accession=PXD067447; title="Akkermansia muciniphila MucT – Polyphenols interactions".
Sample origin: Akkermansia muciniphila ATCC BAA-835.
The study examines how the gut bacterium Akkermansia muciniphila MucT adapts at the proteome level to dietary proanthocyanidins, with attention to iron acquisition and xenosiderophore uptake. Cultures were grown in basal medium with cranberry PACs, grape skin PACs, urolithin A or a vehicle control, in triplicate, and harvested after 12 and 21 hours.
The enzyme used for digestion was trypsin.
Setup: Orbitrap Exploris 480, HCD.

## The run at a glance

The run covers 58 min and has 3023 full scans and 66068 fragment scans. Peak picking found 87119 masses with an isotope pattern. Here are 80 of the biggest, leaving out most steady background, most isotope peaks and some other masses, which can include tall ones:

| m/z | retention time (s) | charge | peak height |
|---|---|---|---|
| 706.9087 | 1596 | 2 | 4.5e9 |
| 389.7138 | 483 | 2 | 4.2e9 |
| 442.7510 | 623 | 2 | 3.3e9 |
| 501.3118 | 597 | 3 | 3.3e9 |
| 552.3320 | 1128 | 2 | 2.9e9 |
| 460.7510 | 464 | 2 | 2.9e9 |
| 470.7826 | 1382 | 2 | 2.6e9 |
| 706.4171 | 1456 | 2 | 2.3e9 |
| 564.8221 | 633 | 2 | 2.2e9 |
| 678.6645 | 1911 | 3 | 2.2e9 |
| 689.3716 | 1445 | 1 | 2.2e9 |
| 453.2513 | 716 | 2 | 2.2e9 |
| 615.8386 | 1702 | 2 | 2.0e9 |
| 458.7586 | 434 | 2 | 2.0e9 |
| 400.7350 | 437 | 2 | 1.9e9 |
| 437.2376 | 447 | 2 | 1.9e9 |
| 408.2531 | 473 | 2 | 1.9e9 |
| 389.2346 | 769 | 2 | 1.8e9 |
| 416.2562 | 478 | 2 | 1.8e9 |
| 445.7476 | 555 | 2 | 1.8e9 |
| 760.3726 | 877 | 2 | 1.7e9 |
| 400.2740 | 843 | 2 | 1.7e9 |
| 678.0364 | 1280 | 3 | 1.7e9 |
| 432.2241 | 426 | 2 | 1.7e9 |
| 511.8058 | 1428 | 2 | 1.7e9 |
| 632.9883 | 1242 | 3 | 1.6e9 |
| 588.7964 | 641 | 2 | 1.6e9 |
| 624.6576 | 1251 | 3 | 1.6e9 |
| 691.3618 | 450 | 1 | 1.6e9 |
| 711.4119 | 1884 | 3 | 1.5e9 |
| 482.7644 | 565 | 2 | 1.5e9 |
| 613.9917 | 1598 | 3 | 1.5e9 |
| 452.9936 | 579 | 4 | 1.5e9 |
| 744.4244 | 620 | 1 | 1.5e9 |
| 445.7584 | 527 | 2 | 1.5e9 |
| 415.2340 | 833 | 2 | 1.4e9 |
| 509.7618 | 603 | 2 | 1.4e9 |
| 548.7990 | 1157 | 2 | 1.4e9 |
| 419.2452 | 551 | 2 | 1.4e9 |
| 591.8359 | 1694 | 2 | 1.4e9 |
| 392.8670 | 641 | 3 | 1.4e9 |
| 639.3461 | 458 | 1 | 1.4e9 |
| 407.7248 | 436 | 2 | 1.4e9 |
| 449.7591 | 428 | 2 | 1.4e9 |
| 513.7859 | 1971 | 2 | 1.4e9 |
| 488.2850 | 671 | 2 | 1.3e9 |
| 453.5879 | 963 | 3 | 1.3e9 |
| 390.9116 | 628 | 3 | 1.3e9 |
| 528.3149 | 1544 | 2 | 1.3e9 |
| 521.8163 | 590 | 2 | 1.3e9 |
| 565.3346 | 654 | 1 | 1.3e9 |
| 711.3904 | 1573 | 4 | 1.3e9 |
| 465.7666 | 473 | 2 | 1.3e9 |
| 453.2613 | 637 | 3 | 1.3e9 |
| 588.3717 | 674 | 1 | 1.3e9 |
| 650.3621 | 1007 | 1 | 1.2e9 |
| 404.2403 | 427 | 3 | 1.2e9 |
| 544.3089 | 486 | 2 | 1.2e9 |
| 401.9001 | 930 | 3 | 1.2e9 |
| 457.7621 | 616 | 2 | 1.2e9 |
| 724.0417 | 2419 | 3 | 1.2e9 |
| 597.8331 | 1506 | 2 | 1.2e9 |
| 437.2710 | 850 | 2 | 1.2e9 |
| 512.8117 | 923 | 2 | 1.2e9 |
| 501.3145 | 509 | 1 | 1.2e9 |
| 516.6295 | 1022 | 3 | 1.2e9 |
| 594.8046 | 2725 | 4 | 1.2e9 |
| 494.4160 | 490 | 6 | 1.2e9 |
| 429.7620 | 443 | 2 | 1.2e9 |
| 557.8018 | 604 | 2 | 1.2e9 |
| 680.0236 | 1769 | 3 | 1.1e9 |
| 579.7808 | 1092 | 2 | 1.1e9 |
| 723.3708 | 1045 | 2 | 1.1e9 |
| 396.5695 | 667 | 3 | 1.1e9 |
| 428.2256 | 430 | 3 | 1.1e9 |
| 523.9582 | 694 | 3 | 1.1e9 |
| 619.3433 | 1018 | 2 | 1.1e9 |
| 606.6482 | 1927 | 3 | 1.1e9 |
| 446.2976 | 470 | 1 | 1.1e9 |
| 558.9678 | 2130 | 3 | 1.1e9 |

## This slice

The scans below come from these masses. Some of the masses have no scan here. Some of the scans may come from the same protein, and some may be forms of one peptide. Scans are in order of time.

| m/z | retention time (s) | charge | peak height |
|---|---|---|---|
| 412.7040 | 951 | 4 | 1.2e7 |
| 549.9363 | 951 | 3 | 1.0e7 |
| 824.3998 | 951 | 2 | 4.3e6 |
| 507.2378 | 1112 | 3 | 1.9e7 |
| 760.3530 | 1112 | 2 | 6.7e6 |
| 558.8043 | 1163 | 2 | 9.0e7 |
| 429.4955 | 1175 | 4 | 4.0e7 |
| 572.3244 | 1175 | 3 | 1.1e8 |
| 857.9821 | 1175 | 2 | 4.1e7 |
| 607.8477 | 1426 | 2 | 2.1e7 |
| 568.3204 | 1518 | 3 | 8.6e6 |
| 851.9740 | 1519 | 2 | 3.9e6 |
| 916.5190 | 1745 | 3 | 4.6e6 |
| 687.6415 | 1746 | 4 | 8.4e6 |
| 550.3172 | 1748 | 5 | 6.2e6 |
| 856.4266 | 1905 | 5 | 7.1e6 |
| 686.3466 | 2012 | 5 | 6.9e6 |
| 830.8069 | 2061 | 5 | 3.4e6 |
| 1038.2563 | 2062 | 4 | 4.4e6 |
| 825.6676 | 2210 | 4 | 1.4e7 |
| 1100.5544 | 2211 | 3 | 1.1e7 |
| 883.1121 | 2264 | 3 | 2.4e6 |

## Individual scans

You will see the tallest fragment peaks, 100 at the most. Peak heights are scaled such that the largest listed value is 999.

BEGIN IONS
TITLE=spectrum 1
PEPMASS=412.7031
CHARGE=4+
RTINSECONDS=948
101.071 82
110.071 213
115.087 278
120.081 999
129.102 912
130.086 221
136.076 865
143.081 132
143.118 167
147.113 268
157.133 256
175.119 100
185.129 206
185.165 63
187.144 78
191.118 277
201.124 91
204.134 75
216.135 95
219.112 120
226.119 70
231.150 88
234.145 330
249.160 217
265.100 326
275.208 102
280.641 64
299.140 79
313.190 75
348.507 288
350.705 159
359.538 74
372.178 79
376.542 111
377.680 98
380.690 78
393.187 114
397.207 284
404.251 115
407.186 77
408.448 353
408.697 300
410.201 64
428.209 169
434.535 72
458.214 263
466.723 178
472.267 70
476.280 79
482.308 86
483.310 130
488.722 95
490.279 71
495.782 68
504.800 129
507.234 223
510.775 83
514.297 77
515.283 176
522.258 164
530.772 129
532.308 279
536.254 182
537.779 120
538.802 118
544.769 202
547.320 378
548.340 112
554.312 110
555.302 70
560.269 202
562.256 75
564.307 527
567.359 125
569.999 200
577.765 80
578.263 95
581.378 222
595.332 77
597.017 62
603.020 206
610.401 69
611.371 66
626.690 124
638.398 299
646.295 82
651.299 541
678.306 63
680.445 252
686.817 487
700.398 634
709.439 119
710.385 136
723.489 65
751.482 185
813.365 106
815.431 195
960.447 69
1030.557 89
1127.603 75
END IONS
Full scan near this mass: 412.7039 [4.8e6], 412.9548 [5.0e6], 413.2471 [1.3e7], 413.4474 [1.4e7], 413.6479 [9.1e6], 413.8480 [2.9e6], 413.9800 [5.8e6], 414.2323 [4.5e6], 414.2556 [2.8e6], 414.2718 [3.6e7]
Match: KFAFERDGHYYSK [confident]
Peak identities: 147.113 y1+ +K, 234.145 y2+ +S, 397.207 y3+ +Y, 560.269 y4+ +Y, 280.641 y4++, 377.680 y6++ +GH, 577.765 y9++ +ERD, 651.299 y10++ +F, 434.535 y10+++, 686.817 y11++ +A, 458.214 y11+++, 507.234 y12+++ +F, 544.769 b9++, 129.102 y1-H2O+, 130.086 y1-NH3+, 216.135 y2-H2O+, 678.306 y11-NH3++, 536.254 b9-NH3++, 408.448 parent-NH3++++, 110.071 imm. H, 120.081 imm. F, 136.076 imm. Y, 408.697 parent-NH3++++ 13C, 578.263 y9++ 13C
Probable co-eluting peptide: LAAVTRPLLPSKDPAQEKK, charge 5, m/z 413.25; its peaks: 185.129 b2+, 275.208 y2+, 404.251 y3+, 532.308 y4+, 700.398 y6+, 709.439 b7+, 815.431 y7+, 1030.557 y9+, 1127.603 y10+

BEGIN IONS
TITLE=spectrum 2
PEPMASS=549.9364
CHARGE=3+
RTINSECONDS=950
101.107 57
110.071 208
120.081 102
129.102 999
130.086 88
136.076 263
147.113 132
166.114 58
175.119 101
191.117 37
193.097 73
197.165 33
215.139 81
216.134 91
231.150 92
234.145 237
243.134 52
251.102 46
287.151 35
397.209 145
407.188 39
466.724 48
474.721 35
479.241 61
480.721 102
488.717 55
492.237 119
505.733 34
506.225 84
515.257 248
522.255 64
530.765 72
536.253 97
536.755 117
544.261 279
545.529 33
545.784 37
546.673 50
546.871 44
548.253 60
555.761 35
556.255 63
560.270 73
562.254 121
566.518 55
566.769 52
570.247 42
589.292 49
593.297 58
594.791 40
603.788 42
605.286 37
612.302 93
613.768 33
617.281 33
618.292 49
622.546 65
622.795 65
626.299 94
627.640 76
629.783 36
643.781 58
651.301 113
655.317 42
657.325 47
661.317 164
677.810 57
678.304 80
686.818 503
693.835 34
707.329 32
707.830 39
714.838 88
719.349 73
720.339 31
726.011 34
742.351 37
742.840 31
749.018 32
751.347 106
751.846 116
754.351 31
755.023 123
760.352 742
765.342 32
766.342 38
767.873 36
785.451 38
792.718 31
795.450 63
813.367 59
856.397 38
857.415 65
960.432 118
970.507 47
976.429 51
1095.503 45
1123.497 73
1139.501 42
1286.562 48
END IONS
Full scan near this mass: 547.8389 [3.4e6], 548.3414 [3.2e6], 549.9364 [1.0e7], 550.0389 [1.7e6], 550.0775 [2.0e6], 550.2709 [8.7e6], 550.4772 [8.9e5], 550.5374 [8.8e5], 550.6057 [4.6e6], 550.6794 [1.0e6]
The same neutral mass as scan 1, at another charge and at about the same time. The peaks in common include scan 1's y1+, y2+, y3+, y4+, y10++ and y11++.
Match: KFAFERDGHYYSK [confident]
Peak identities: 147.113 y1+ +K, 234.145 y2+ +S, 397.209 y3+ +Y, 560.270 y4+ +Y, 754.351 y6+ +GH, 651.301 y10++, 686.818 y11++ +A, 760.352 y12++ +F, 626.299 b10++, 707.830 b11++ +Y, 751.347 b12++ +S, 129.102 y1-H2O+, 130.086 y1-NH3+, 216.134 y2-H2O+, 677.810 y11-H2O++, 678.304 y11-NH3++, 751.846 y12-NH3++, 536.253 b9-NH3++, 742.840 b12-NH3++, 101.107 a1+, 544.261 parent-NH3+++, 251.102 YS internal, 110.071 imm. H, 120.081 imm. F, 136.076 imm. Y, 536.755 b9-NH3++ 13C

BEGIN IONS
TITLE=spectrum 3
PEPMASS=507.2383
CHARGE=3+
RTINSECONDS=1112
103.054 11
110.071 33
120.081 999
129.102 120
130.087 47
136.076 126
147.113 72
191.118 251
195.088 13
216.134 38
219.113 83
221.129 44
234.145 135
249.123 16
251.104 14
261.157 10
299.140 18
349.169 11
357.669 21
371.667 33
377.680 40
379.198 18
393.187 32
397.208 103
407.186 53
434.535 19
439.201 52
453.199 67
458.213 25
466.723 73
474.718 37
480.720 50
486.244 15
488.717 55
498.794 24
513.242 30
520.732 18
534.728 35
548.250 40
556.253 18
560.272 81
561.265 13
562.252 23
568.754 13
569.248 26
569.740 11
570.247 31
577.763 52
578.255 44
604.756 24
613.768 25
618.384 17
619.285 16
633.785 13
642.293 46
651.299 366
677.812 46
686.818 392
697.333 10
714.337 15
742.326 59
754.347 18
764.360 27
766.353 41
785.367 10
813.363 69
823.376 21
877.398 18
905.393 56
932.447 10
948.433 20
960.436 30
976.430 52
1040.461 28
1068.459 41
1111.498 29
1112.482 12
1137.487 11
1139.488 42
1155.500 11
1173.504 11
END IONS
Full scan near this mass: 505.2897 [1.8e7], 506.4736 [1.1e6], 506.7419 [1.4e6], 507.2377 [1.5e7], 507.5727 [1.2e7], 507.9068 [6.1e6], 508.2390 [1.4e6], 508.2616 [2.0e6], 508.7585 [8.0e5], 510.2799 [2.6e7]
Relative to scan 1, the neutral mass is about 128.09 Da lighter. Recurring here: that scan's y3+, y4+, y6++, y9++, y10++, y10+++, y11++ and y11+++. Shifted by that mass, divided by the ion's charge: scan 1's b9++ to 480.720 (b8++ here).
Match: FAFERDGHYYSK [confident]
Peak identities: 147.113 y1+ +K, 234.145 y2+ +S, 397.208 y3+ +Y, 560.272 y4+ +Y, 697.333 y5+ +H, 349.169 y5++, 754.347 y6+ +G, 377.680 y6++, 513.242 y8++ +RD, 577.763 y9++ +E, 651.299 y10++ +F, 434.535 y10+++, 686.818 y11++ +A, 458.213 y11+++, 219.113 b2+ +FA, 766.353 b6+, 823.376 b7+ +G, 960.436 b8+ +H, 480.720 b8++, 562.252 b9++ +Y, 129.102 y1-H2O+, 130.087 y1-NH3+, 216.134 y2-H2O+, 379.198 y3-H2O+, 1137.487 y9-NH3+, 569.248 y9-NH3++, 642.293 y10-H2O++, 677.812 y11-H2O++, 191.118 a2+, 195.088 GH internal, 251.104 YS internal, 548.250 FERD internal, 110.071 imm. H, 120.081 imm. F, 136.076 imm. Y

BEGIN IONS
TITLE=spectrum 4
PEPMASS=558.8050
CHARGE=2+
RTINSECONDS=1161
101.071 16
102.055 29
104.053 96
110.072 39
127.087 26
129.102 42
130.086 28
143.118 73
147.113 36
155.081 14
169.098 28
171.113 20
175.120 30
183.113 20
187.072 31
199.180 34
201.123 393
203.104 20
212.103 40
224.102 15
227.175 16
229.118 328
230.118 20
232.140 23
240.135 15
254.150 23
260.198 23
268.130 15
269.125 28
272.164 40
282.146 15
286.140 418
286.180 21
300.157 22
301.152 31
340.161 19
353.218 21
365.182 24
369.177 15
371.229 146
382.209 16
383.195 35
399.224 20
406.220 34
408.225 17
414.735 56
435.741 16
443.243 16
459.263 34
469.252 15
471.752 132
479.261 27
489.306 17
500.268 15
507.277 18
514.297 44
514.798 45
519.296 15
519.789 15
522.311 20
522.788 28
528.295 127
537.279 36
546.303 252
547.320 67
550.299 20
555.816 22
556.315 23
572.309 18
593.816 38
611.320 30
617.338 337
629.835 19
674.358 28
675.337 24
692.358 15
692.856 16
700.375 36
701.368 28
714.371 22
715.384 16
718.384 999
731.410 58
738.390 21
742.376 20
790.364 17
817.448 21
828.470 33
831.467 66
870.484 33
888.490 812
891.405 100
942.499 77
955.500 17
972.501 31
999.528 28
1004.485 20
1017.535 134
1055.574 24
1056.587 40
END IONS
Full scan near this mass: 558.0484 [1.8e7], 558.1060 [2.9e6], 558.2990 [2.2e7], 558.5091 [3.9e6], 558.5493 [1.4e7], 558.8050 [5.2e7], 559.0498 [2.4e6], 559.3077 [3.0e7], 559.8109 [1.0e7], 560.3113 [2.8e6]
Match: VEGITASNLGR [confident]
Peak identities: 175.120 y1+ +R, 232.140 y2+ +G, 459.263 y4+ +NL, 546.303 y5+ +S, 617.338 y6+ +A, 718.384 y7+ +T, 831.467 y8+ +I, 888.490 y9+ +G, 1017.535 y10+ +E, 229.118 b2+ +VE, 286.140 b3+ +G, 399.224 b4+ +I, 500.268 b5+ +T, 942.499 b10+, 528.295 y5-H2O+, 700.375 y7-H2O+, 870.484 y9-H2O+, 435.741 y9-H2O++, 999.528 y10-H2O+, 268.130 b3-H2O+, 201.123 a2+, 371.229 a4+, 143.118 GI-CO internal, 171.113 GI internal, 187.072 EG internal, 282.146 EGI-H2O internal, 300.157 EGI internal, 102.055 imm. E

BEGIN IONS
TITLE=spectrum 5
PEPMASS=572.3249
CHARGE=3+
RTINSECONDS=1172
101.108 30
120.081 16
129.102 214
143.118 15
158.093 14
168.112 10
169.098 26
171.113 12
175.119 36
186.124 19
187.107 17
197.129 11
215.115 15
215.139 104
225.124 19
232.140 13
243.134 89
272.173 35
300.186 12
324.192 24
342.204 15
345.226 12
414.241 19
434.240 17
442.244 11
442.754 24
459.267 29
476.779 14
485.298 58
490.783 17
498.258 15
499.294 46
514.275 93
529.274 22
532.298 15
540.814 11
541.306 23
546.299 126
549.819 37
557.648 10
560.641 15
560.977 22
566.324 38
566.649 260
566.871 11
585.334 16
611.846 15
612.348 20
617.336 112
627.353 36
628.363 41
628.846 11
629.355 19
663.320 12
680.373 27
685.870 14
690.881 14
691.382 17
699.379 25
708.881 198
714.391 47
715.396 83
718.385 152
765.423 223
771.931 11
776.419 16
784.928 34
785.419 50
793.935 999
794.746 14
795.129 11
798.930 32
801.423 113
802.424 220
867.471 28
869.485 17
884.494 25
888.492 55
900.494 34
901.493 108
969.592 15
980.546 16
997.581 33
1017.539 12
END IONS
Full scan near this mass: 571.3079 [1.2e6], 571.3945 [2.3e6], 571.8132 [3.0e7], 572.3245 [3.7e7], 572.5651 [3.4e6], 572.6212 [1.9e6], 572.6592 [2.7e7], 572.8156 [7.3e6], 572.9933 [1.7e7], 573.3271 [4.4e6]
Compared with scan 4, the neutral mass is about 598.36 Da heavier. Recurring here: that scan's y1+, y2+, y4+, y5+, y6+, y7+, y9+ and y10+. Moved by the same mass: scan 4's b3+ to 884.494 (b9+ here), b4+ to 997.581 (b10+ here).
Match: KGLGSRVEGITASNLGR [confident]
Peak identities: 175.119 y1+ +R, 232.140 y2+ +G, 345.226 y3+ +L, 459.267 y4+ +N, 546.299 y5+ +S, 617.336 y6+ +A, 718.385 y7+ +T, 888.492 y9+ +GI, 1017.539 y10+ +E, 680.373 y13++ +SRV, 708.881 y14++ +G, 765.423 y15++ +L, 793.935 y16++ +G, 186.124 b2+ +KG, 300.186 b6++, 414.241 b8++ +VE, 884.494 b9+ +G, 442.754 b9++, 997.581 b10+ +I, 499.294 b10++, 549.819 b11++ +T, 585.334 b12++ +A, 628.846 b13++ +S, 685.870 b14++ +N, 158.093 y1-NH3+, 215.115 y2-NH3+, 442.244 y4-NH3+, 529.274 y5-NH3+, 784.928 y16-H2O++, 785.419 y16-NH3++, 168.112 b2-H2O+, 169.098 b2-NH3+, 867.471 b9-NH3+, 434.240 b9-NH3++, 980.546 b10-NH3+, 490.783 b10-NH3++, 540.814 b11-H2O++, 541.306 b11-NH3++, 101.108 a1+, 969.592 a10+, 566.324 parent-H2O+++, 566.649 parent-NH3+++, 143.118 GL-CO internal, 171.113 GL internal, 197.129 IT-H2O internal, 215.139 IT internal
Probable co-eluting peptide: ELVSSIGNAPR, charge 2, m/z 571.81; its peaks: 243.134 b2+, 272.173 y2+, 342.204 b3+, 514.275 y5+, 627.353 y6+, 629.355 b6+, 714.391 y7+, 801.423 y8+, 900.494 y9+

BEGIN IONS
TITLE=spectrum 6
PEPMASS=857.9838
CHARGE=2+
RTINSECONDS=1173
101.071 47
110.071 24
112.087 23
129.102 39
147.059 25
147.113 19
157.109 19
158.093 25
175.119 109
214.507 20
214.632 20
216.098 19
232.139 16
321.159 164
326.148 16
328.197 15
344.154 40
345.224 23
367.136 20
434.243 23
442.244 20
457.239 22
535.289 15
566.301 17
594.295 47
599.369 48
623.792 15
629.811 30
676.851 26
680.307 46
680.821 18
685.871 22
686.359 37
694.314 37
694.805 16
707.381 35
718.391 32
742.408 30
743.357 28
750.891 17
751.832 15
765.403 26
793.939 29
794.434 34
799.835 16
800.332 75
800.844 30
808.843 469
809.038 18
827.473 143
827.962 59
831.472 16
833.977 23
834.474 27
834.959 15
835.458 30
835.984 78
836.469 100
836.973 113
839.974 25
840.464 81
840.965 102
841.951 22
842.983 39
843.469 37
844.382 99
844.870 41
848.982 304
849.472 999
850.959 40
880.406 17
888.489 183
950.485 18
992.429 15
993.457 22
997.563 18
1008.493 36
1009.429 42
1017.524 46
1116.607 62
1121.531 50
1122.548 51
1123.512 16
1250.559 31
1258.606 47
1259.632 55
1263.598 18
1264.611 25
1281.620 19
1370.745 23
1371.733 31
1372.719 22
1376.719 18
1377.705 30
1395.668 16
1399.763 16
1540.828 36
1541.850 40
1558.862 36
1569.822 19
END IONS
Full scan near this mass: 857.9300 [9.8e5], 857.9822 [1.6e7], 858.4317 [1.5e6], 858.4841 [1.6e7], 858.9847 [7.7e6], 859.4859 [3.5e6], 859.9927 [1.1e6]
The same neutral mass as scan 5, in a different charge state and at about the same time. The peaks in common include scan 5's b14++, y1+, y2+, y3+, y7+, y9+, y10+ and y16++.
Match: KGLGSRVEGITASNLGR [confident]
Peak identities: 175.119 y1+ +R, 232.139 y2+ +G, 345.224 y3+ +L, 718.391 y7+, 831.472 y8+ +I, 888.489 y9+ +G, 1017.524 y10+ +E, 1116.607 y11+ +V, 793.939 y16++, 599.369 b6+, 827.473 b8+ +VE, 997.563 b10+ +GI, 1370.745 b14+, 685.871 b14++, 742.408 b15++ +L, 1540.828 b16+ +G, 157.109 y1-H2O+, 158.093 y1-NH3+, 328.197 y3-NH3+, 442.244 y4-NH3+, 1569.822 y16-NH3+, 434.243 b9-NH3++, 848.982 parent-H2O++, 849.472 parent-NH3++, 112.087 imm. R-NH3, 794.434 y16++ 13C

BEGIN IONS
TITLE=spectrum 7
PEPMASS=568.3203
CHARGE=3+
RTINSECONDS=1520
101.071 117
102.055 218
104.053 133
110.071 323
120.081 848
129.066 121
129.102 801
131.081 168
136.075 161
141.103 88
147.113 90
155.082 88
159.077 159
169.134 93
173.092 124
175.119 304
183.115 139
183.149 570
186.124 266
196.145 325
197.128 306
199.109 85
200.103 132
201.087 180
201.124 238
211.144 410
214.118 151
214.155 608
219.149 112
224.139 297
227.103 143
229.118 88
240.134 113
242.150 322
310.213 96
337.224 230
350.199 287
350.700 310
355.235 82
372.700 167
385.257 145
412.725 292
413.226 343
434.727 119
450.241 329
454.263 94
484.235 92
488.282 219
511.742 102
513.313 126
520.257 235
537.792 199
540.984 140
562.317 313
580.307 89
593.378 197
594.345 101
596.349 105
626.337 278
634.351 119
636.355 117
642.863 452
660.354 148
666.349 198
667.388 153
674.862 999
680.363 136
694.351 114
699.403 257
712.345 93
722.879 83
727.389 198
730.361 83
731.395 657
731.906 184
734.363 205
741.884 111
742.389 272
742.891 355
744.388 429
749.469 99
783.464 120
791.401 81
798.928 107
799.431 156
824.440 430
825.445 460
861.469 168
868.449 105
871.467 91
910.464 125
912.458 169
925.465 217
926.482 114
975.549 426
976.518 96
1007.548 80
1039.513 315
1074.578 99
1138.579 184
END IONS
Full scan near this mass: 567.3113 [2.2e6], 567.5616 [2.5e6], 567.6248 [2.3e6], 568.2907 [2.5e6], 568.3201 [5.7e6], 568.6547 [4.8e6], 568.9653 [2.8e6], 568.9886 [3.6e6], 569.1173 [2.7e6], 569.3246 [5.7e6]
Match: QILPIVNGHAM[Oxidation]QPLR [confident]
Peak identities: 175.119 y1+ +R, 385.257 y3+ +PL, 513.313 y4+ +Q, 660.354 y5+ +M[Oxidation], 731.395 y6+ +A, 868.449 y7+ +H, 434.727 y7++, 925.465 y8+ +G, 1039.513 y9+ +N, 520.257 y9++, 1138.579 y10+ +V, 626.337 y11++ +I, 674.862 y12++ +P, 450.241 y12+++, 242.150 b2+ +QI, 355.235 b3+ +L, 596.349 y5-CH4SO+, 667.388 y6-CH4SO+, 861.469 y8-CH4SO+, 511.742 y9-NH3++, 1074.578 y10-CH4SO+, 642.863 y12-CH4SO++, 666.349 y12-NH3++, 224.139 b2-H2O+, 337.224 b3-H2O+, 101.071 a1+, 214.155 a2+, 562.317 parent-H2O+++, 310.213 PIV internal, 104.053 imm. M, 110.071 imm. H

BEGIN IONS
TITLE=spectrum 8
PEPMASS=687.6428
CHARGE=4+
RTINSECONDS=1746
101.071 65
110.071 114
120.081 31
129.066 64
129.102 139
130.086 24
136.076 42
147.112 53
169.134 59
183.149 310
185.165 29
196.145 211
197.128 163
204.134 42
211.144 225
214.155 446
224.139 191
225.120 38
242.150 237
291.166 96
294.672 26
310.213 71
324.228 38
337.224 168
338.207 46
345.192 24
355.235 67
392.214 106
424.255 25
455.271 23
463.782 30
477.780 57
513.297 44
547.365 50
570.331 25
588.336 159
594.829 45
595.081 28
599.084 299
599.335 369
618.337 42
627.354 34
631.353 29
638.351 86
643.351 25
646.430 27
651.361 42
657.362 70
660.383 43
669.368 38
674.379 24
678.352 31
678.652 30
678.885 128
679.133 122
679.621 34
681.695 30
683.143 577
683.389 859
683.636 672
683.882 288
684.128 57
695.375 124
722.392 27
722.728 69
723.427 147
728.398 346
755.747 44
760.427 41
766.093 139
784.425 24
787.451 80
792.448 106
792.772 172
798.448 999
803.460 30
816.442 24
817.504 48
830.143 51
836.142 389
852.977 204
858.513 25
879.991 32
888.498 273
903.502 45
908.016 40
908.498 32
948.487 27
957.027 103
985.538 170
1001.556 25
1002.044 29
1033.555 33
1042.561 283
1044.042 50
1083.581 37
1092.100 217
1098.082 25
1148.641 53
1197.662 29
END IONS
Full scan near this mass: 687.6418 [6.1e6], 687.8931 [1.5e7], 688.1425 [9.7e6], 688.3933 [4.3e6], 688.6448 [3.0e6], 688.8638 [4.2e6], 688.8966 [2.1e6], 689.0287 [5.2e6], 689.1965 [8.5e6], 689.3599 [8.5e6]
Compared with scan 7, the neutral mass is about 1044.60 Da heavier. The peaks in common include that scan's b2+ and b3+. Moved by the same mass, divided by the ion's charge: that scan's y7++ to 957.027 (y17++ here), y9++ to 1042.561 (y19++ here), y11++ to 1148.641 (y21++ here), y12+++ to 798.448 (y22+++ here).
Match: QILPIVNGHAMQPLRLYSKPVTSGK [confident]
Peak identities: 147.112 y1+ +K, 204.134 y2+ +G, 291.166 y3+ +S, 392.214 y4+ +T, 588.336 y6+ +PV, 294.672 y6++, 803.460 y8+ +SK, 723.427 y13++, 787.451 y14++ +Q, 852.977 y15++ +M, 888.498 y16++ +A, 957.027 y17++ +H, 638.351 y17+++, 985.538 y18++ +G, 657.362 y18+++, 1042.561 y19++ +N, 695.375 y19+++, 1092.100 y20++ +V, 728.398 y20+++, 1148.641 y21++ +I, 766.093 y21+++, 798.448 y22+++ +P, 599.084 y22++++, 836.142 y23+++ +L, 627.354 y23++++, 242.150 b2+ +QI, 355.235 b3+ +L, 129.102 y1-H2O+, 130.086 y1-NH3+, 570.331 y6-H2O+, 879.991 y16-NH3++, 1033.555 y19-H2O++, 1083.581 y20-NH3++, 224.139 b2-H2O+, 225.120 b2-NH3+, 337.224 b3-H2O+, 338.207 b3-NH3+, 547.365 b5-H2O+, 646.430 b6-H2O+, 477.780 b9-H2O++, 513.297 b10-H2O++, 101.071 a1+, 214.155 a2+, 683.143 parent-H2O++++, 683.389 parent-NH3++++, 169.134 PV-CO internal, 183.149 LP-CO internal, 197.128 PV internal, 211.144 LP internal, 310.213 PIV internal, 324.228 ILP internal, 424.255 PIVN internal, 618.337 PIVNGH internal, 110.071 imm. H, 136.076 imm. Y, 599.335 y22++++ 13C, 683.636 parent-NH3++++ 13C, 683.882 parent-NH3++++ 13C2, 684.128 parent-NH3++++ 13C3

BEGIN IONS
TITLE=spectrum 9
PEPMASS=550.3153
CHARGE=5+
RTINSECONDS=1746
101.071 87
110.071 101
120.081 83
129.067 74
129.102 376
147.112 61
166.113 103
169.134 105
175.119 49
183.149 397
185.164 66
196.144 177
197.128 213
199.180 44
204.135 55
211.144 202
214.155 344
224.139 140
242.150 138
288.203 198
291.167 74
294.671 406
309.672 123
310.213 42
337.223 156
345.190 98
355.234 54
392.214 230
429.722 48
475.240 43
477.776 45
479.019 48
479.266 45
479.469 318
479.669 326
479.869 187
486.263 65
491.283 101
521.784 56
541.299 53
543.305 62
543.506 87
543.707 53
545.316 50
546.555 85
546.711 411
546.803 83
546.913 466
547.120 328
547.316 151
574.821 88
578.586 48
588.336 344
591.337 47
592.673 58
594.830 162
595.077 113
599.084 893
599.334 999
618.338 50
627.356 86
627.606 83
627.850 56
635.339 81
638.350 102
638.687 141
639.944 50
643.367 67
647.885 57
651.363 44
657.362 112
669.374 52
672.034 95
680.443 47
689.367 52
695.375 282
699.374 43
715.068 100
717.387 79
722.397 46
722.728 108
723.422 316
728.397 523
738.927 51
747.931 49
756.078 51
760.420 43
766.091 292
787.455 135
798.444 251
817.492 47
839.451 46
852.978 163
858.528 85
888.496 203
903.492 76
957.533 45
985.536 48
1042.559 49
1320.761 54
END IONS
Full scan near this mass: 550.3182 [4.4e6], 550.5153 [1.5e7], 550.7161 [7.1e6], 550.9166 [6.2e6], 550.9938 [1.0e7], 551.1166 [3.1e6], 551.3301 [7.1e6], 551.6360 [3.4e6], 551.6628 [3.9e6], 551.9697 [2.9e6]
Same neutral mass as scan 8, at another charge and at about the same time. Shared peaks include that scan's y17+++, y18++, y18+++, y19++, y19+++, y20+++, y21+++ and y22+++.
Match: QILPIVNGHAMQPLRLYSKPVTSGK [confident]
Peak identities: 147.112 y1+ +K, 204.135 y2+ +G, 291.167 y3+ +S, 392.214 y4+ +T, 491.283 y5+ +V, 588.336 y6+ +P, 294.671 y6++, 723.422 y13++, 787.455 y14++ +Q, 852.978 y15++ +M, 888.496 y16++ +A, 638.350 y17+++ +H, 985.536 y18++ +G, 657.362 y18+++, 1042.559 y19++ +N, 695.375 y19+++, 728.397 y20+++ +V, 766.091 y21+++ +I, 798.444 y22+++ +P, 479.469 y22^5, 242.150 b2+ +QI, 355.234 b3+ +L, 129.102 y1-H2O+, 224.139 b2-H2O+, 337.223 b3-H2O+, 817.492 b8-H2O+, 477.776 b9-H2O++, 101.071 a1+, 214.155 a2+, 546.711 parent-H2O^5, 546.913 parent-NH3^5, 169.134 PV-CO internal, 183.149 LP-CO internal, 197.128 PV internal, 211.144 LP internal, 310.213 PIV internal, 618.338 PIVNGH internal, 110.071 imm. H, 479.669 y22^5 13C, 479.869 y22^5 13C2, 638.687 y17+++ 13C

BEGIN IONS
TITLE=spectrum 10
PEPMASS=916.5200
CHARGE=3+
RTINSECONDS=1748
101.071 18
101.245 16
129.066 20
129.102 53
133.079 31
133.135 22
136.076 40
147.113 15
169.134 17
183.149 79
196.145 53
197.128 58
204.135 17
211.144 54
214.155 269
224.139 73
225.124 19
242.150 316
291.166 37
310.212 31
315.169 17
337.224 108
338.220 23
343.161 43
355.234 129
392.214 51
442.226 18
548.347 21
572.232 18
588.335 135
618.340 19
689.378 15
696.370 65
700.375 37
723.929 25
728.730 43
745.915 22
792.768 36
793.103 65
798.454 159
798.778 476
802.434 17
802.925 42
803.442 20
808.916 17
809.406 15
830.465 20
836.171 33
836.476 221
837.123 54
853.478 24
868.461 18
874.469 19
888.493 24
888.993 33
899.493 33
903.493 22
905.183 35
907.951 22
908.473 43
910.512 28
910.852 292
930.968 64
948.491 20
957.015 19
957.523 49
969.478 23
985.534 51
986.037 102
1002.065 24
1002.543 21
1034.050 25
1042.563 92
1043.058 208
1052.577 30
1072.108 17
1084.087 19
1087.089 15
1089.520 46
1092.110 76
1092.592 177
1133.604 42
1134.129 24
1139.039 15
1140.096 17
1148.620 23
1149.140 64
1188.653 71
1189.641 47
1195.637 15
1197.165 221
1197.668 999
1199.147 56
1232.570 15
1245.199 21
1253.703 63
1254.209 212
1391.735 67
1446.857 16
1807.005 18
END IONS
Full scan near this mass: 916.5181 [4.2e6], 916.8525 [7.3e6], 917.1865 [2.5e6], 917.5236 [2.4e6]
Same neutral mass as scan 9, at another charge and at about the same time. Recurring here: that scan's y1+, y2+, y3+, y4+, y6+, y16++, y18++ and y19++.
Match: QILPIVNGHAMQPLRLYSKPVTSGK [confident]
Peak identities: 147.113 y1+ +K, 204.135 y2+ +G, 291.166 y3+ +S, 392.214 y4+ +T, 588.335 y6+ +PV, 888.493 y16++, 957.015 y17++ +H, 985.534 y18++ +G, 1042.563 y19++ +N, 1092.110 y20++ +V, 1148.620 y21++ +I, 1197.165 y22++ +P, 1253.703 y23++ +L, 242.150 b2+ +QI, 355.234 b3+ +L, 700.375 b13++, 129.102 y1-H2O+, 1034.050 y19-NH3++, 1188.653 y22-NH3++, 1245.199 y23-NH3++, 224.139 b2-H2O+, 225.124 b2-NH3+, 337.224 b3-H2O+, 548.347 b5-NH3+, 1072.108 b19-NH3++, 101.071 a1+, 214.155 a2+, 910.512 parent-H2O+++, 910.852 parent-NH3+++, 310.212 PIV internal, 442.226 PVTSG internal, 618.340 PIVNGH internal, 136.076 imm. Y, 888.993 y16++ 13C, 986.037 y18++ 13C, 1043.058 y19++ 13C

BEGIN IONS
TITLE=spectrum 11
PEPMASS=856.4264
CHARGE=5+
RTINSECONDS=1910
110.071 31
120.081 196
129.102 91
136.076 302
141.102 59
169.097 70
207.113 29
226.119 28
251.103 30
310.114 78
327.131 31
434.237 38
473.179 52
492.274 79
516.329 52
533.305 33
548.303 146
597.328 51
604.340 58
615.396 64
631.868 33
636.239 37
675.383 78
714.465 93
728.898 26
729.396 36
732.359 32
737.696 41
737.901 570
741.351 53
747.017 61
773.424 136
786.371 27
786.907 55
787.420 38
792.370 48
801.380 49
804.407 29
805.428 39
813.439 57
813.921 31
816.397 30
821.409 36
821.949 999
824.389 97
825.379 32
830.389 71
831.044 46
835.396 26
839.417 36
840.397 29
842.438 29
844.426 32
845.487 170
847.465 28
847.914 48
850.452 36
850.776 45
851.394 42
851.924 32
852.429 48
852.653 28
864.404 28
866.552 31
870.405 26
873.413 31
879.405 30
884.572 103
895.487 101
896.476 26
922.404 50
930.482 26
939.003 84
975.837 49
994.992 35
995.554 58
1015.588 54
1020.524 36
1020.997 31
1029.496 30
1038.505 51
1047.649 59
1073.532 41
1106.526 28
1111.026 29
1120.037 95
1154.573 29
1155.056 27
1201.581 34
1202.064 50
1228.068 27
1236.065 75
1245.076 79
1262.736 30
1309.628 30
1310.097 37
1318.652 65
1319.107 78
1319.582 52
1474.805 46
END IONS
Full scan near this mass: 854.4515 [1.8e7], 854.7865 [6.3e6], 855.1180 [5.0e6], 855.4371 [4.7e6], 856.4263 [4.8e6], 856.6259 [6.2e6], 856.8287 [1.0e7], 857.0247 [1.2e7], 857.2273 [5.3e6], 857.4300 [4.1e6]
Match: DGHYYSKAPFISHKDIESYYSFPAPDNTYGIVVNVRK [confident]
Peak identities: 516.329 y4+, 615.396 y5+ +V, 714.465 y6+ +V, 884.572 y8+ +GI, 1047.649 y9+ +Y, 1262.736 y11+ +NT, 631.868 y11++, 1474.805 y13+ +PD, 737.901 y13++, 492.274 y13+++, 773.424 y14++ +A, 821.949 y15++ +P, 548.303 y15+++, 895.487 y16++ +F, 597.328 y16+++, 939.003 y17++ +S, 1020.524 y18++ +Y, 310.114 b3+ +DGH, 473.179 b4+ +Y, 636.239 b5+ +Y, 922.404 b8+ +SKA, 816.397 b14++, 994.992 b17++ +DIE, 1038.505 b18++ +S, 1120.037 b19++ +Y, 747.017 b19+++, 1201.581 b20++ +Y, 801.380 b20+++, 1245.076 b21++ +S, 830.389 b21+++, 879.405 b22+++ +F, 129.102 y1-H2O+, 728.898 y13-H2O++, 729.396 y13-NH3++, 813.439 y15-NH3++, 930.482 y17-NH3++, 1029.496 b18-H2O++, 1111.026 b19-H2O++, 1236.065 b21-H2O++, 1309.628 b22-H2O++, 1310.097 b22-NH3++, 141.102 AP-CO internal, 169.097 AP internal, 251.103 YS internal, 327.131 PDN internal, 110.071 imm. H, 120.081 imm. F, 136.076 imm. Y

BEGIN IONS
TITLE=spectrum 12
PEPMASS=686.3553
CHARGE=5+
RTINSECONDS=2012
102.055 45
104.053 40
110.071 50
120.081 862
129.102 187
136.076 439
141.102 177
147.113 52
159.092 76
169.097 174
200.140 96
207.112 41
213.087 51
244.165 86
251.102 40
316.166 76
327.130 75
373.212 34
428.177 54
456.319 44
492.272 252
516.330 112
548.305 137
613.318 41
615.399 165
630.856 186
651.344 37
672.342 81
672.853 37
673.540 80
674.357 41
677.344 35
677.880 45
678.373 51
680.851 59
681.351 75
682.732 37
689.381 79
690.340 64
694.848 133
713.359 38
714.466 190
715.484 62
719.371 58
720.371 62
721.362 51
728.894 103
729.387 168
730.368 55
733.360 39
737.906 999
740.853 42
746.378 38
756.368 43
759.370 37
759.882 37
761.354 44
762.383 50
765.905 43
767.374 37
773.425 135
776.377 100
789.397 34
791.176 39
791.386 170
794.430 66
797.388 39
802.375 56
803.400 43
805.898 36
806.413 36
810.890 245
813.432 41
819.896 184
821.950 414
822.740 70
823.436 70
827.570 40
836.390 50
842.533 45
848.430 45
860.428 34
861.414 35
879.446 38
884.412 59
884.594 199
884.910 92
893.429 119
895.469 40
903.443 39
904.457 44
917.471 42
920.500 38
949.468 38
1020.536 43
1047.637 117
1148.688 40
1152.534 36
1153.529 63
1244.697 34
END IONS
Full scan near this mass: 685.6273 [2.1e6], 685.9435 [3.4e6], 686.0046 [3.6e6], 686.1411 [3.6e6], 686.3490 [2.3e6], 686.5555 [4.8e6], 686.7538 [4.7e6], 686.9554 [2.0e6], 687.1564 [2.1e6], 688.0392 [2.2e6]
Compared with scan 11, the neutral mass is about 850.36 Da lighter. Shared peaks include that scan's y6+, y9+, y13++, y13+++, y14++, y15++, y15+++ and y18++. Moved by the same mass, divided by the ion's charge: that scan's b18++ to 613.318 (b11++ here), b19++ to 694.848 (b12++ here), b21++ to 819.896 (b14++ here).
Match: APFISHKDIESYYSFPAPDNTYGIVVNVRK [confident]
Peak identities: 147.113 y1+ +K, 516.330 y4+ +NVR, 615.399 y5+ +V, 714.466 y6+ +V, 1047.637 y9+ +YGI, 1148.688 y10+ +T, 689.381 y12++ +DN, 737.906 y13++ +P, 492.272 y13+++, 773.425 y14++ +A, 821.950 y15++ +P, 548.305 y15+++, 1020.536 y18++ +YSF, 169.097 b2+ +AP, 316.166 b3+ +F, 613.318 b11++, 694.848 b12++ +Y, 776.377 b13++ +Y, 819.896 b14++ +S, 893.429 b15++ +F, 129.102 y1-H2O+, 728.894 y13-H2O++, 729.387 y13-NH3++, 813.432 y15-NH3++, 879.446 b8-NH3+, 767.374 b13-H2O++, 810.890 b14-H2O++, 884.910 b15-NH3++, 141.102 a2+, 213.087 PD internal, 251.102 SY internal, 327.130 PDN internal, 428.177 PDNT internal, 102.055 imm. E, 110.071 imm. H, 120.081 imm. F, 136.076 imm. Y

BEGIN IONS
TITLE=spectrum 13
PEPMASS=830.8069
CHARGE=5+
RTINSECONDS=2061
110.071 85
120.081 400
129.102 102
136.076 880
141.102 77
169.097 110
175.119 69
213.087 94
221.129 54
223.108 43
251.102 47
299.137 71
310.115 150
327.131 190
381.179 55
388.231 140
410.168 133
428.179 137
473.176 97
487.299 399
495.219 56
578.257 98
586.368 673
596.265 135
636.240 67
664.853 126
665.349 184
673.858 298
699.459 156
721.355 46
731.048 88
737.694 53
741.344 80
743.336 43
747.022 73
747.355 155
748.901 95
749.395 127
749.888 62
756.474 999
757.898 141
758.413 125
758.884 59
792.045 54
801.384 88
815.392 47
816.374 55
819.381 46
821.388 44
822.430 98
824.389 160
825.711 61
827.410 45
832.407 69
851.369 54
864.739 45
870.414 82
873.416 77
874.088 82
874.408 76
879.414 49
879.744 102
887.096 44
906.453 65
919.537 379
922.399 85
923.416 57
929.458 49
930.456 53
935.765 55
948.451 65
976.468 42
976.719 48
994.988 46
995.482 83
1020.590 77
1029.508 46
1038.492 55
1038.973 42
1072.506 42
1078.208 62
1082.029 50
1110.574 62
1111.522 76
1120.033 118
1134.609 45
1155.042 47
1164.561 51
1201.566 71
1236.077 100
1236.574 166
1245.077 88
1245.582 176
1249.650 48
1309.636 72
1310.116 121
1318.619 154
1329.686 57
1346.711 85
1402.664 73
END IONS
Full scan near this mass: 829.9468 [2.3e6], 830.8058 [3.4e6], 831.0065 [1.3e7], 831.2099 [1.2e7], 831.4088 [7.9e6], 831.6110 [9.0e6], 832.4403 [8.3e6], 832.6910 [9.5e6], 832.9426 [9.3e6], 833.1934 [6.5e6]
Compared with scan 11, the neutral mass is about 128.10 Da lighter. The peaks in common include scan 11's b17++, b18++, b19++, b19+++, b20++, b20+++, b21++ and b22+++. Shifted by that mass: that scan's y4+ to 388.231 (y3+ here), y5+ to 487.299 (y4+ here), y6+ to 586.368 (y5+ here), y8+ to 756.474 (y7+ here), y9+ to 919.537 (y8+ here).
Match: DGHYYSKAPFISHKDIESYYSFPAPDNTYGIVVNVR [confident]
Peak identities: 175.119 y1+ +R, 388.231 y3+ +NV, 487.299 y4+ +V, 586.368 y5+ +V, 699.459 y6+ +I, 756.474 y7+ +G, 919.537 y8+ +Y, 1020.590 y9+ +T, 1134.609 y10+ +N, 1249.650 y11+ +D, 1346.711 y12+ +P, 673.858 y12++, 757.898 y14++ +PA, 995.482 y26+++, 310.115 b3+ +DGH, 473.176 b4+ +Y, 636.240 b5+ +Y, 851.369 b7+ +SK, 922.399 b8+ +A, 930.456 b16++, 994.988 b17++ +E, 1038.492 b18++ +S, 1120.033 b19++ +Y, 747.022 b19+++, 1201.566 b20++ +Y, 801.384 b20+++, 1245.077 b21++ +S, 1318.619 b22++ +F, 879.414 b22+++, 1402.664 b24++ +PA, 1329.686 y12-NH3+, 664.853 y12-H2O++, 665.349 y12-NH3++, 748.901 y14-H2O++, 749.395 y14-NH3++, 822.430 y15-H2O++, 1072.506 y19-H2O++, 743.336 b13-H2O++, 1029.508 b18-H2O++, 1111.522 b19-NH3++, 1236.077 b21-H2O++, 1236.574 b21-NH3++, 1310.116 b22-NH3++, 827.410 parent-NH3^5, 141.102 AP-CO internal, 169.097 AP internal, 213.087 PD internal, 223.108 YS-CO internal, 251.102 YS internal, 327.131 PDN internal, 381.179 PAPD internal, 428.179 PDNT internal, 495.219 PAPDN internal, 596.265 PAPDNT internal, 110.071 imm. H, 120.081 imm. F, 136.076 imm. Y, 747.355 b19+++ 13C, 879.744 b22+++ 13C, 1245.582 b21++ 13C

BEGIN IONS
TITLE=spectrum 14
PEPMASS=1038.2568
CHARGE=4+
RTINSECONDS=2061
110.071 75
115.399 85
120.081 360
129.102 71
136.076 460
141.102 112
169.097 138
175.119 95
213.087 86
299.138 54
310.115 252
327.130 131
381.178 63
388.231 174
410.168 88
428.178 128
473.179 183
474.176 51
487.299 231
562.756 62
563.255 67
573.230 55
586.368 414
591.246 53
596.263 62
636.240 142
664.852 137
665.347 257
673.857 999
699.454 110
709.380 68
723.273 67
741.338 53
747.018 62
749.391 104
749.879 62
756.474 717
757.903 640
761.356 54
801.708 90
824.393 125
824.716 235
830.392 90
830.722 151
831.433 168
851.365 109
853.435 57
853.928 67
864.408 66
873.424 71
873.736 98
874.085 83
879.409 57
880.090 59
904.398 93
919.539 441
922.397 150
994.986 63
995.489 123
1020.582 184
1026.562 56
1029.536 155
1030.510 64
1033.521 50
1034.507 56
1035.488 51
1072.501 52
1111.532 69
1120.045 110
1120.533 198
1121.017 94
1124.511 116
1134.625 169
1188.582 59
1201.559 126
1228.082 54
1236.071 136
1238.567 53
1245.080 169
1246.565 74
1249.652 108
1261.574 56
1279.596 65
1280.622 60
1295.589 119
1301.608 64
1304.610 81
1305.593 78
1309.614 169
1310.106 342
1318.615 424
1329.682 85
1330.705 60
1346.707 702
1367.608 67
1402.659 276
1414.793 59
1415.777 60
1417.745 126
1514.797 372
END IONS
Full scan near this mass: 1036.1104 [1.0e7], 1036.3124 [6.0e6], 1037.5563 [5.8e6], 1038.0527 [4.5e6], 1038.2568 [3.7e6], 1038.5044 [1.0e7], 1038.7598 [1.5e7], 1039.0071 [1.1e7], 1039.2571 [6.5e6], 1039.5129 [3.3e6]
The same neutral mass as scan 13, in a different charge state and at about the same time. Shared peaks include that scan's y8+, y9+, y10+, y11+, y12+, y12++, y14++ and y26+++.
Match: DGHYYSKAPFISHKDIESYYSFPAPDNTYGIVVNVR [confident]
Peak identities: 175.119 y1+ +R, 388.231 y3+ +NV, 487.299 y4+ +V, 586.368 y5+ +V, 699.454 y6+ +I, 756.474 y7+ +G, 919.539 y8+ +Y, 1020.582 y9+ +T, 1134.625 y10+ +N, 1249.652 y11+ +D, 1346.707 y12+ +P, 673.857 y12++, 1417.745 y13+ +A, 709.380 y13++, 1514.797 y14+ +P, 757.903 y14++, 831.433 y15++ +F, 995.489 y26+++, 310.115 b3+ +DGH, 473.179 b4+ +Y, 636.240 b5+ +Y, 723.273 b6+ +S, 851.365 b7+ +K, 922.397 b8+ +A, 1279.596 b11+ +PFI, 994.986 b17++, 747.018 b19+++ +SY, 1201.559 b20++ +Y, 1245.080 b21++ +S, 830.392 b21+++, 1318.615 b22++ +F, 879.409 b22+++, 1402.659 b24++ +PA, 1329.682 y12-NH3+, 664.852 y12-H2O++, 665.347 y12-NH3++, 749.391 y14-NH3++, 904.398 b8-H2O+, 1236.071 b21-H2O++, 1309.614 b22-H2O++, 1310.106 b22-NH3++, 141.102 AP-CO internal, 169.097 AP internal, 213.087 PD internal, 327.130 PDN internal, 381.178 PAPD internal, 428.178 PDNT internal, 591.246 PDNTY internal, 110.071 imm. H, 120.081 imm. F, 136.076 imm. Y, 830.722 b21+++ 13C

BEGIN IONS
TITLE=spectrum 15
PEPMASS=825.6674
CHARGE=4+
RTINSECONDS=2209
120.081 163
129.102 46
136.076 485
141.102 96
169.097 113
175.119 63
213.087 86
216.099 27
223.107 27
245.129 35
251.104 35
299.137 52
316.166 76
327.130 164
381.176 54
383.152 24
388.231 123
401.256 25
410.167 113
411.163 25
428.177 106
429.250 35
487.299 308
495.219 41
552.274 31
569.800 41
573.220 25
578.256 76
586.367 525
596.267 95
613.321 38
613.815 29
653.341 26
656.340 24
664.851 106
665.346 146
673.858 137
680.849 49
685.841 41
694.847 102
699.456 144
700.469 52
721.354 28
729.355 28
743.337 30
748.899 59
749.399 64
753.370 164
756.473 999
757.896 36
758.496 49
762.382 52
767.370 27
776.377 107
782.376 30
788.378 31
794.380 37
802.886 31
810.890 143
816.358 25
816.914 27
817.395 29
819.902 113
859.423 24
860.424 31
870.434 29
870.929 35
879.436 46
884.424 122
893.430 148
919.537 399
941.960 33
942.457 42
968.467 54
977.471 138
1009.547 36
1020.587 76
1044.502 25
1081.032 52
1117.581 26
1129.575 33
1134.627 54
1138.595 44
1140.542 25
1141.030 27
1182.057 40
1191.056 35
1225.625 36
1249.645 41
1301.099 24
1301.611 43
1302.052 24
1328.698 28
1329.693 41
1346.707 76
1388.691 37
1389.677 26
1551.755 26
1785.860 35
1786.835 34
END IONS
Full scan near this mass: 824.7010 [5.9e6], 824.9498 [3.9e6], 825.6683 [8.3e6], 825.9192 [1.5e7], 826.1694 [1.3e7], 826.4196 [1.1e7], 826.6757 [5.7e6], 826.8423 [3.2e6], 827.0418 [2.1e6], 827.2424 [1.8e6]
Relative to scan 12, the neutral mass is about 128.10 Da lighter. The peaks in common include that scan's b2+, b3+, b11++, b12++, b13++, b14++ and b15++. Shifted by that mass: scan 12's y4+ to 388.231 (y3+ here), y5+ to 487.299 (y4+ here), y6+ to 586.367 (y5+ here), y9+ to 919.537 (y8+ here), y10+ to 1020.587 (y9+ here).
Match: APFISHKDIESYYSFPAPDNTYGIVVNVR [confident]
Peak identities: 175.119 y1+ +R, 388.231 y3+ +NV, 487.299 y4+ +V, 586.367 y5+ +V, 699.456 y6+ +I, 756.473 y7+ +G, 919.537 y8+ +Y, 1020.587 y9+ +T, 1134.627 y10+ +N, 1249.645 y11+ +D, 1346.707 y12+ +P, 673.858 y12++, 757.896 y14++ +PA, 169.097 b2+ +AP, 316.166 b3+ +F, 429.250 b4+ +I, 653.341 b6+ +SH, 1009.547 b9+ +KDI, 1138.595 b10+ +E, 569.800 b10++, 1225.625 b11+ +S, 613.321 b11++, 1388.691 b12+ +Y, 694.847 b12++, 1551.755 b13+ +Y, 776.377 b13++, 819.902 b14++ +S, 1785.860 b15+ +F, 893.430 b15++, 941.960 b16++ +P, 977.471 b17++ +A, 1140.542 b20++ +PDN, 1191.056 b21++ +T, 794.380 b21+++, 1301.099 b23++ +YG, 1328.698 y12-H2O+, 1329.693 y12-NH3+, 664.851 y12-H2O++, 665.346 y12-NH3++, 748.899 y14-H2O++, 749.399 y14-NH3++, 879.436 b8-NH3+, 685.841 b12-H2O++, 767.370 b13-H2O++, 810.890 b14-H2O++, 884.424 b15-H2O++, 968.467 b17-H2O++, 1182.057 b21-H2O++, 141.102 a2+, 401.256 a4+, 213.087 PD internal, 216.099 NT internal, 223.107 SY-CO internal, 245.129 PF internal, 251.104 SY internal, 327.130 PDN internal, 381.176 PAPD internal, 428.177 PDNT internal, 495.219 PAPDN internal, 596.267 PAPDNT internal, 120.081 imm. F, 136.076 imm. Y, 942.457 b16++ 13C, 1301.611 b23++ 13C

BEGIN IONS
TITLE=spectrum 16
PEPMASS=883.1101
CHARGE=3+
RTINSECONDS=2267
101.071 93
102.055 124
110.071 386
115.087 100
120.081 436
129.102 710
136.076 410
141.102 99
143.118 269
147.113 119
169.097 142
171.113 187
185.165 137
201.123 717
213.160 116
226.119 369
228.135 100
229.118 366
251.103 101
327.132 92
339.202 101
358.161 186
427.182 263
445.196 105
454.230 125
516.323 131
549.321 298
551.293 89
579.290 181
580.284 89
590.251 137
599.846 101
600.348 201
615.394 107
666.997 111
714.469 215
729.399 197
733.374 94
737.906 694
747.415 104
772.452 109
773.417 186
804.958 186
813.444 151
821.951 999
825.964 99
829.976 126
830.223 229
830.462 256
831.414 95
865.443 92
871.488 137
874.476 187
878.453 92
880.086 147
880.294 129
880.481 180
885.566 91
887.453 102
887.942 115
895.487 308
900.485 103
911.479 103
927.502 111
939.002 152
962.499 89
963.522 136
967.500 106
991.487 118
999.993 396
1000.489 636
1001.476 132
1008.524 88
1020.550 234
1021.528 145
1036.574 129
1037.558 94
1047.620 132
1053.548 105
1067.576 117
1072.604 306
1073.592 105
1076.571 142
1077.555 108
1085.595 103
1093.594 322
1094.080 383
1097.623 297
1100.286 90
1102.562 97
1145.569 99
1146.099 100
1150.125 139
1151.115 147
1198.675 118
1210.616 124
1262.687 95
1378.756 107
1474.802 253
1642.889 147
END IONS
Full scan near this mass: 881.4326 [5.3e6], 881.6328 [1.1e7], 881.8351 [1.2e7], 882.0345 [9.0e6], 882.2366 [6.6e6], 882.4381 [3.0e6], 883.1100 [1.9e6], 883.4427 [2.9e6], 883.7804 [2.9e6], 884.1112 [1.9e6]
Against scan 12, this peptide measures about 780.43 Da lighter. Recurring here: that scan's y1+, y4+, y5+, y6+, y9+, y13++, y14++ and y15++.
Match: DIESYYSFPAPDNTYGIVVNVRK [confident]
Peak identities: 147.113 y1+ +K, 516.323 y4+ +NVR, 615.394 y5+ +V, 714.469 y6+ +V, 1047.620 y9+ +YGI, 1474.802 y13+, 737.906 y13++, 773.417 y14++ +A, 1642.889 y15+ +P, 821.951 y15++, 895.487 y16++ +F, 939.002 y17++ +S, 1145.569 y20++ +SYY, 229.118 b2+ +DI, 358.161 b3+ +E, 445.196 b4+ +S, 129.102 y1-H2O+, 729.399 y13-NH3++, 813.444 y15-NH3++, 427.182 b4-H2O+, 590.251 b5-H2O+, 201.123 a2+, 327.132 PDN internal, 102.055 imm. E, 120.081 imm. F, 136.076 imm. Y

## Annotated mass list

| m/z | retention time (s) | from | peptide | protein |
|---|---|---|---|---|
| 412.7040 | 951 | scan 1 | KFAFERDGHYYSK | Uncharacterized protein (B2UNJ0) |
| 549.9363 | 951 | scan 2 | KFAFERDGHYYSK | Uncharacterized protein (B2UNJ0) |
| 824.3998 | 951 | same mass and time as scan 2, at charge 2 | KFAFERDGHYYSK | Uncharacterized protein (B2UNJ0) |
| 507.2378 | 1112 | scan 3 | FAFERDGHYYSK | Uncharacterized protein (B2UNJ0) |
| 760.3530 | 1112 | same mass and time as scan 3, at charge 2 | FAFERDGHYYSK | Uncharacterized protein (B2UNJ0) |
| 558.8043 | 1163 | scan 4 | VEGITASNLGR | Uncharacterized protein (B2UNJ0) |
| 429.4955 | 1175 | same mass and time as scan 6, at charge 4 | KGLGSRVEGITASNLGR | Uncharacterized protein (B2UNJ0) |
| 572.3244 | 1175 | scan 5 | KGLGSRVEGITASNLGR | Uncharacterized protein (B2UNJ0) |
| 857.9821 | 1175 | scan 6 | KGLGSRVEGITASNLGR | Uncharacterized protein (B2UNJ0) |
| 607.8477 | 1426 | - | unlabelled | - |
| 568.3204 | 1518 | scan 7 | QILPIVNGHAM[Oxidation]QPLR | Uncharacterized protein (B2UNJ0) |
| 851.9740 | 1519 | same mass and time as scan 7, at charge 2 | QILPIVNGHAM[Oxidation]QPLR | Uncharacterized protein (B2UNJ0) |
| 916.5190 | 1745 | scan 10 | QILPIVNGHAMQPLRLYSKPVTSGK | Uncharacterized protein (B2UNJ0) |
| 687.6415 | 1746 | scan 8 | QILPIVNGHAMQPLRLYSKPVTSGK | Uncharacterized protein (B2UNJ0) |
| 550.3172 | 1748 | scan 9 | QILPIVNGHAMQPLRLYSKPVTSGK | Uncharacterized protein (B2UNJ0) |
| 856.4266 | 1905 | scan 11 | DGHYYSKAPFISHKDIESYYSFPAPDNTYGIVVNVRK | Uncharacterized protein (B2UNJ0) |
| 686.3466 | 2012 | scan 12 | APFISHKDIESYYSFPAPDNTYGIVVNVRK | Uncharacterized protein (B2UNJ0) |
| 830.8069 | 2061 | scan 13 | DGHYYSKAPFISHKDIESYYSFPAPDNTYGIVVNVR | Uncharacterized protein (B2UNJ0) |
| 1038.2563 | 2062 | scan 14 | DGHYYSKAPFISHKDIESYYSFPAPDNTYGIVVNVR | Uncharacterized protein (B2UNJ0) |
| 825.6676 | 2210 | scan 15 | APFISHKDIESYYSFPAPDNTYGIVVNVR | Uncharacterized protein (B2UNJ0) |
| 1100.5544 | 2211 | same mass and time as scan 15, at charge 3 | APFISHKDIESYYSFPAPDNTYGIVVNVR | Uncharacterized protein (B2UNJ0) |
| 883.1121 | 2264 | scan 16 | DIESYYSFPAPDNTYGIVVNVRK | Uncharacterized protein (B2UNJ0) |

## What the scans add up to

- Scans 1, 2, 3, 4, 5, 6, 7, 8, 9, 10, 11, 12, 13, 14, 15 and 16: 11 peptides of Uncharacterized protein (Amuc_0464, B2UNJ0). These scans cover residues 54-137 of its 209 residues.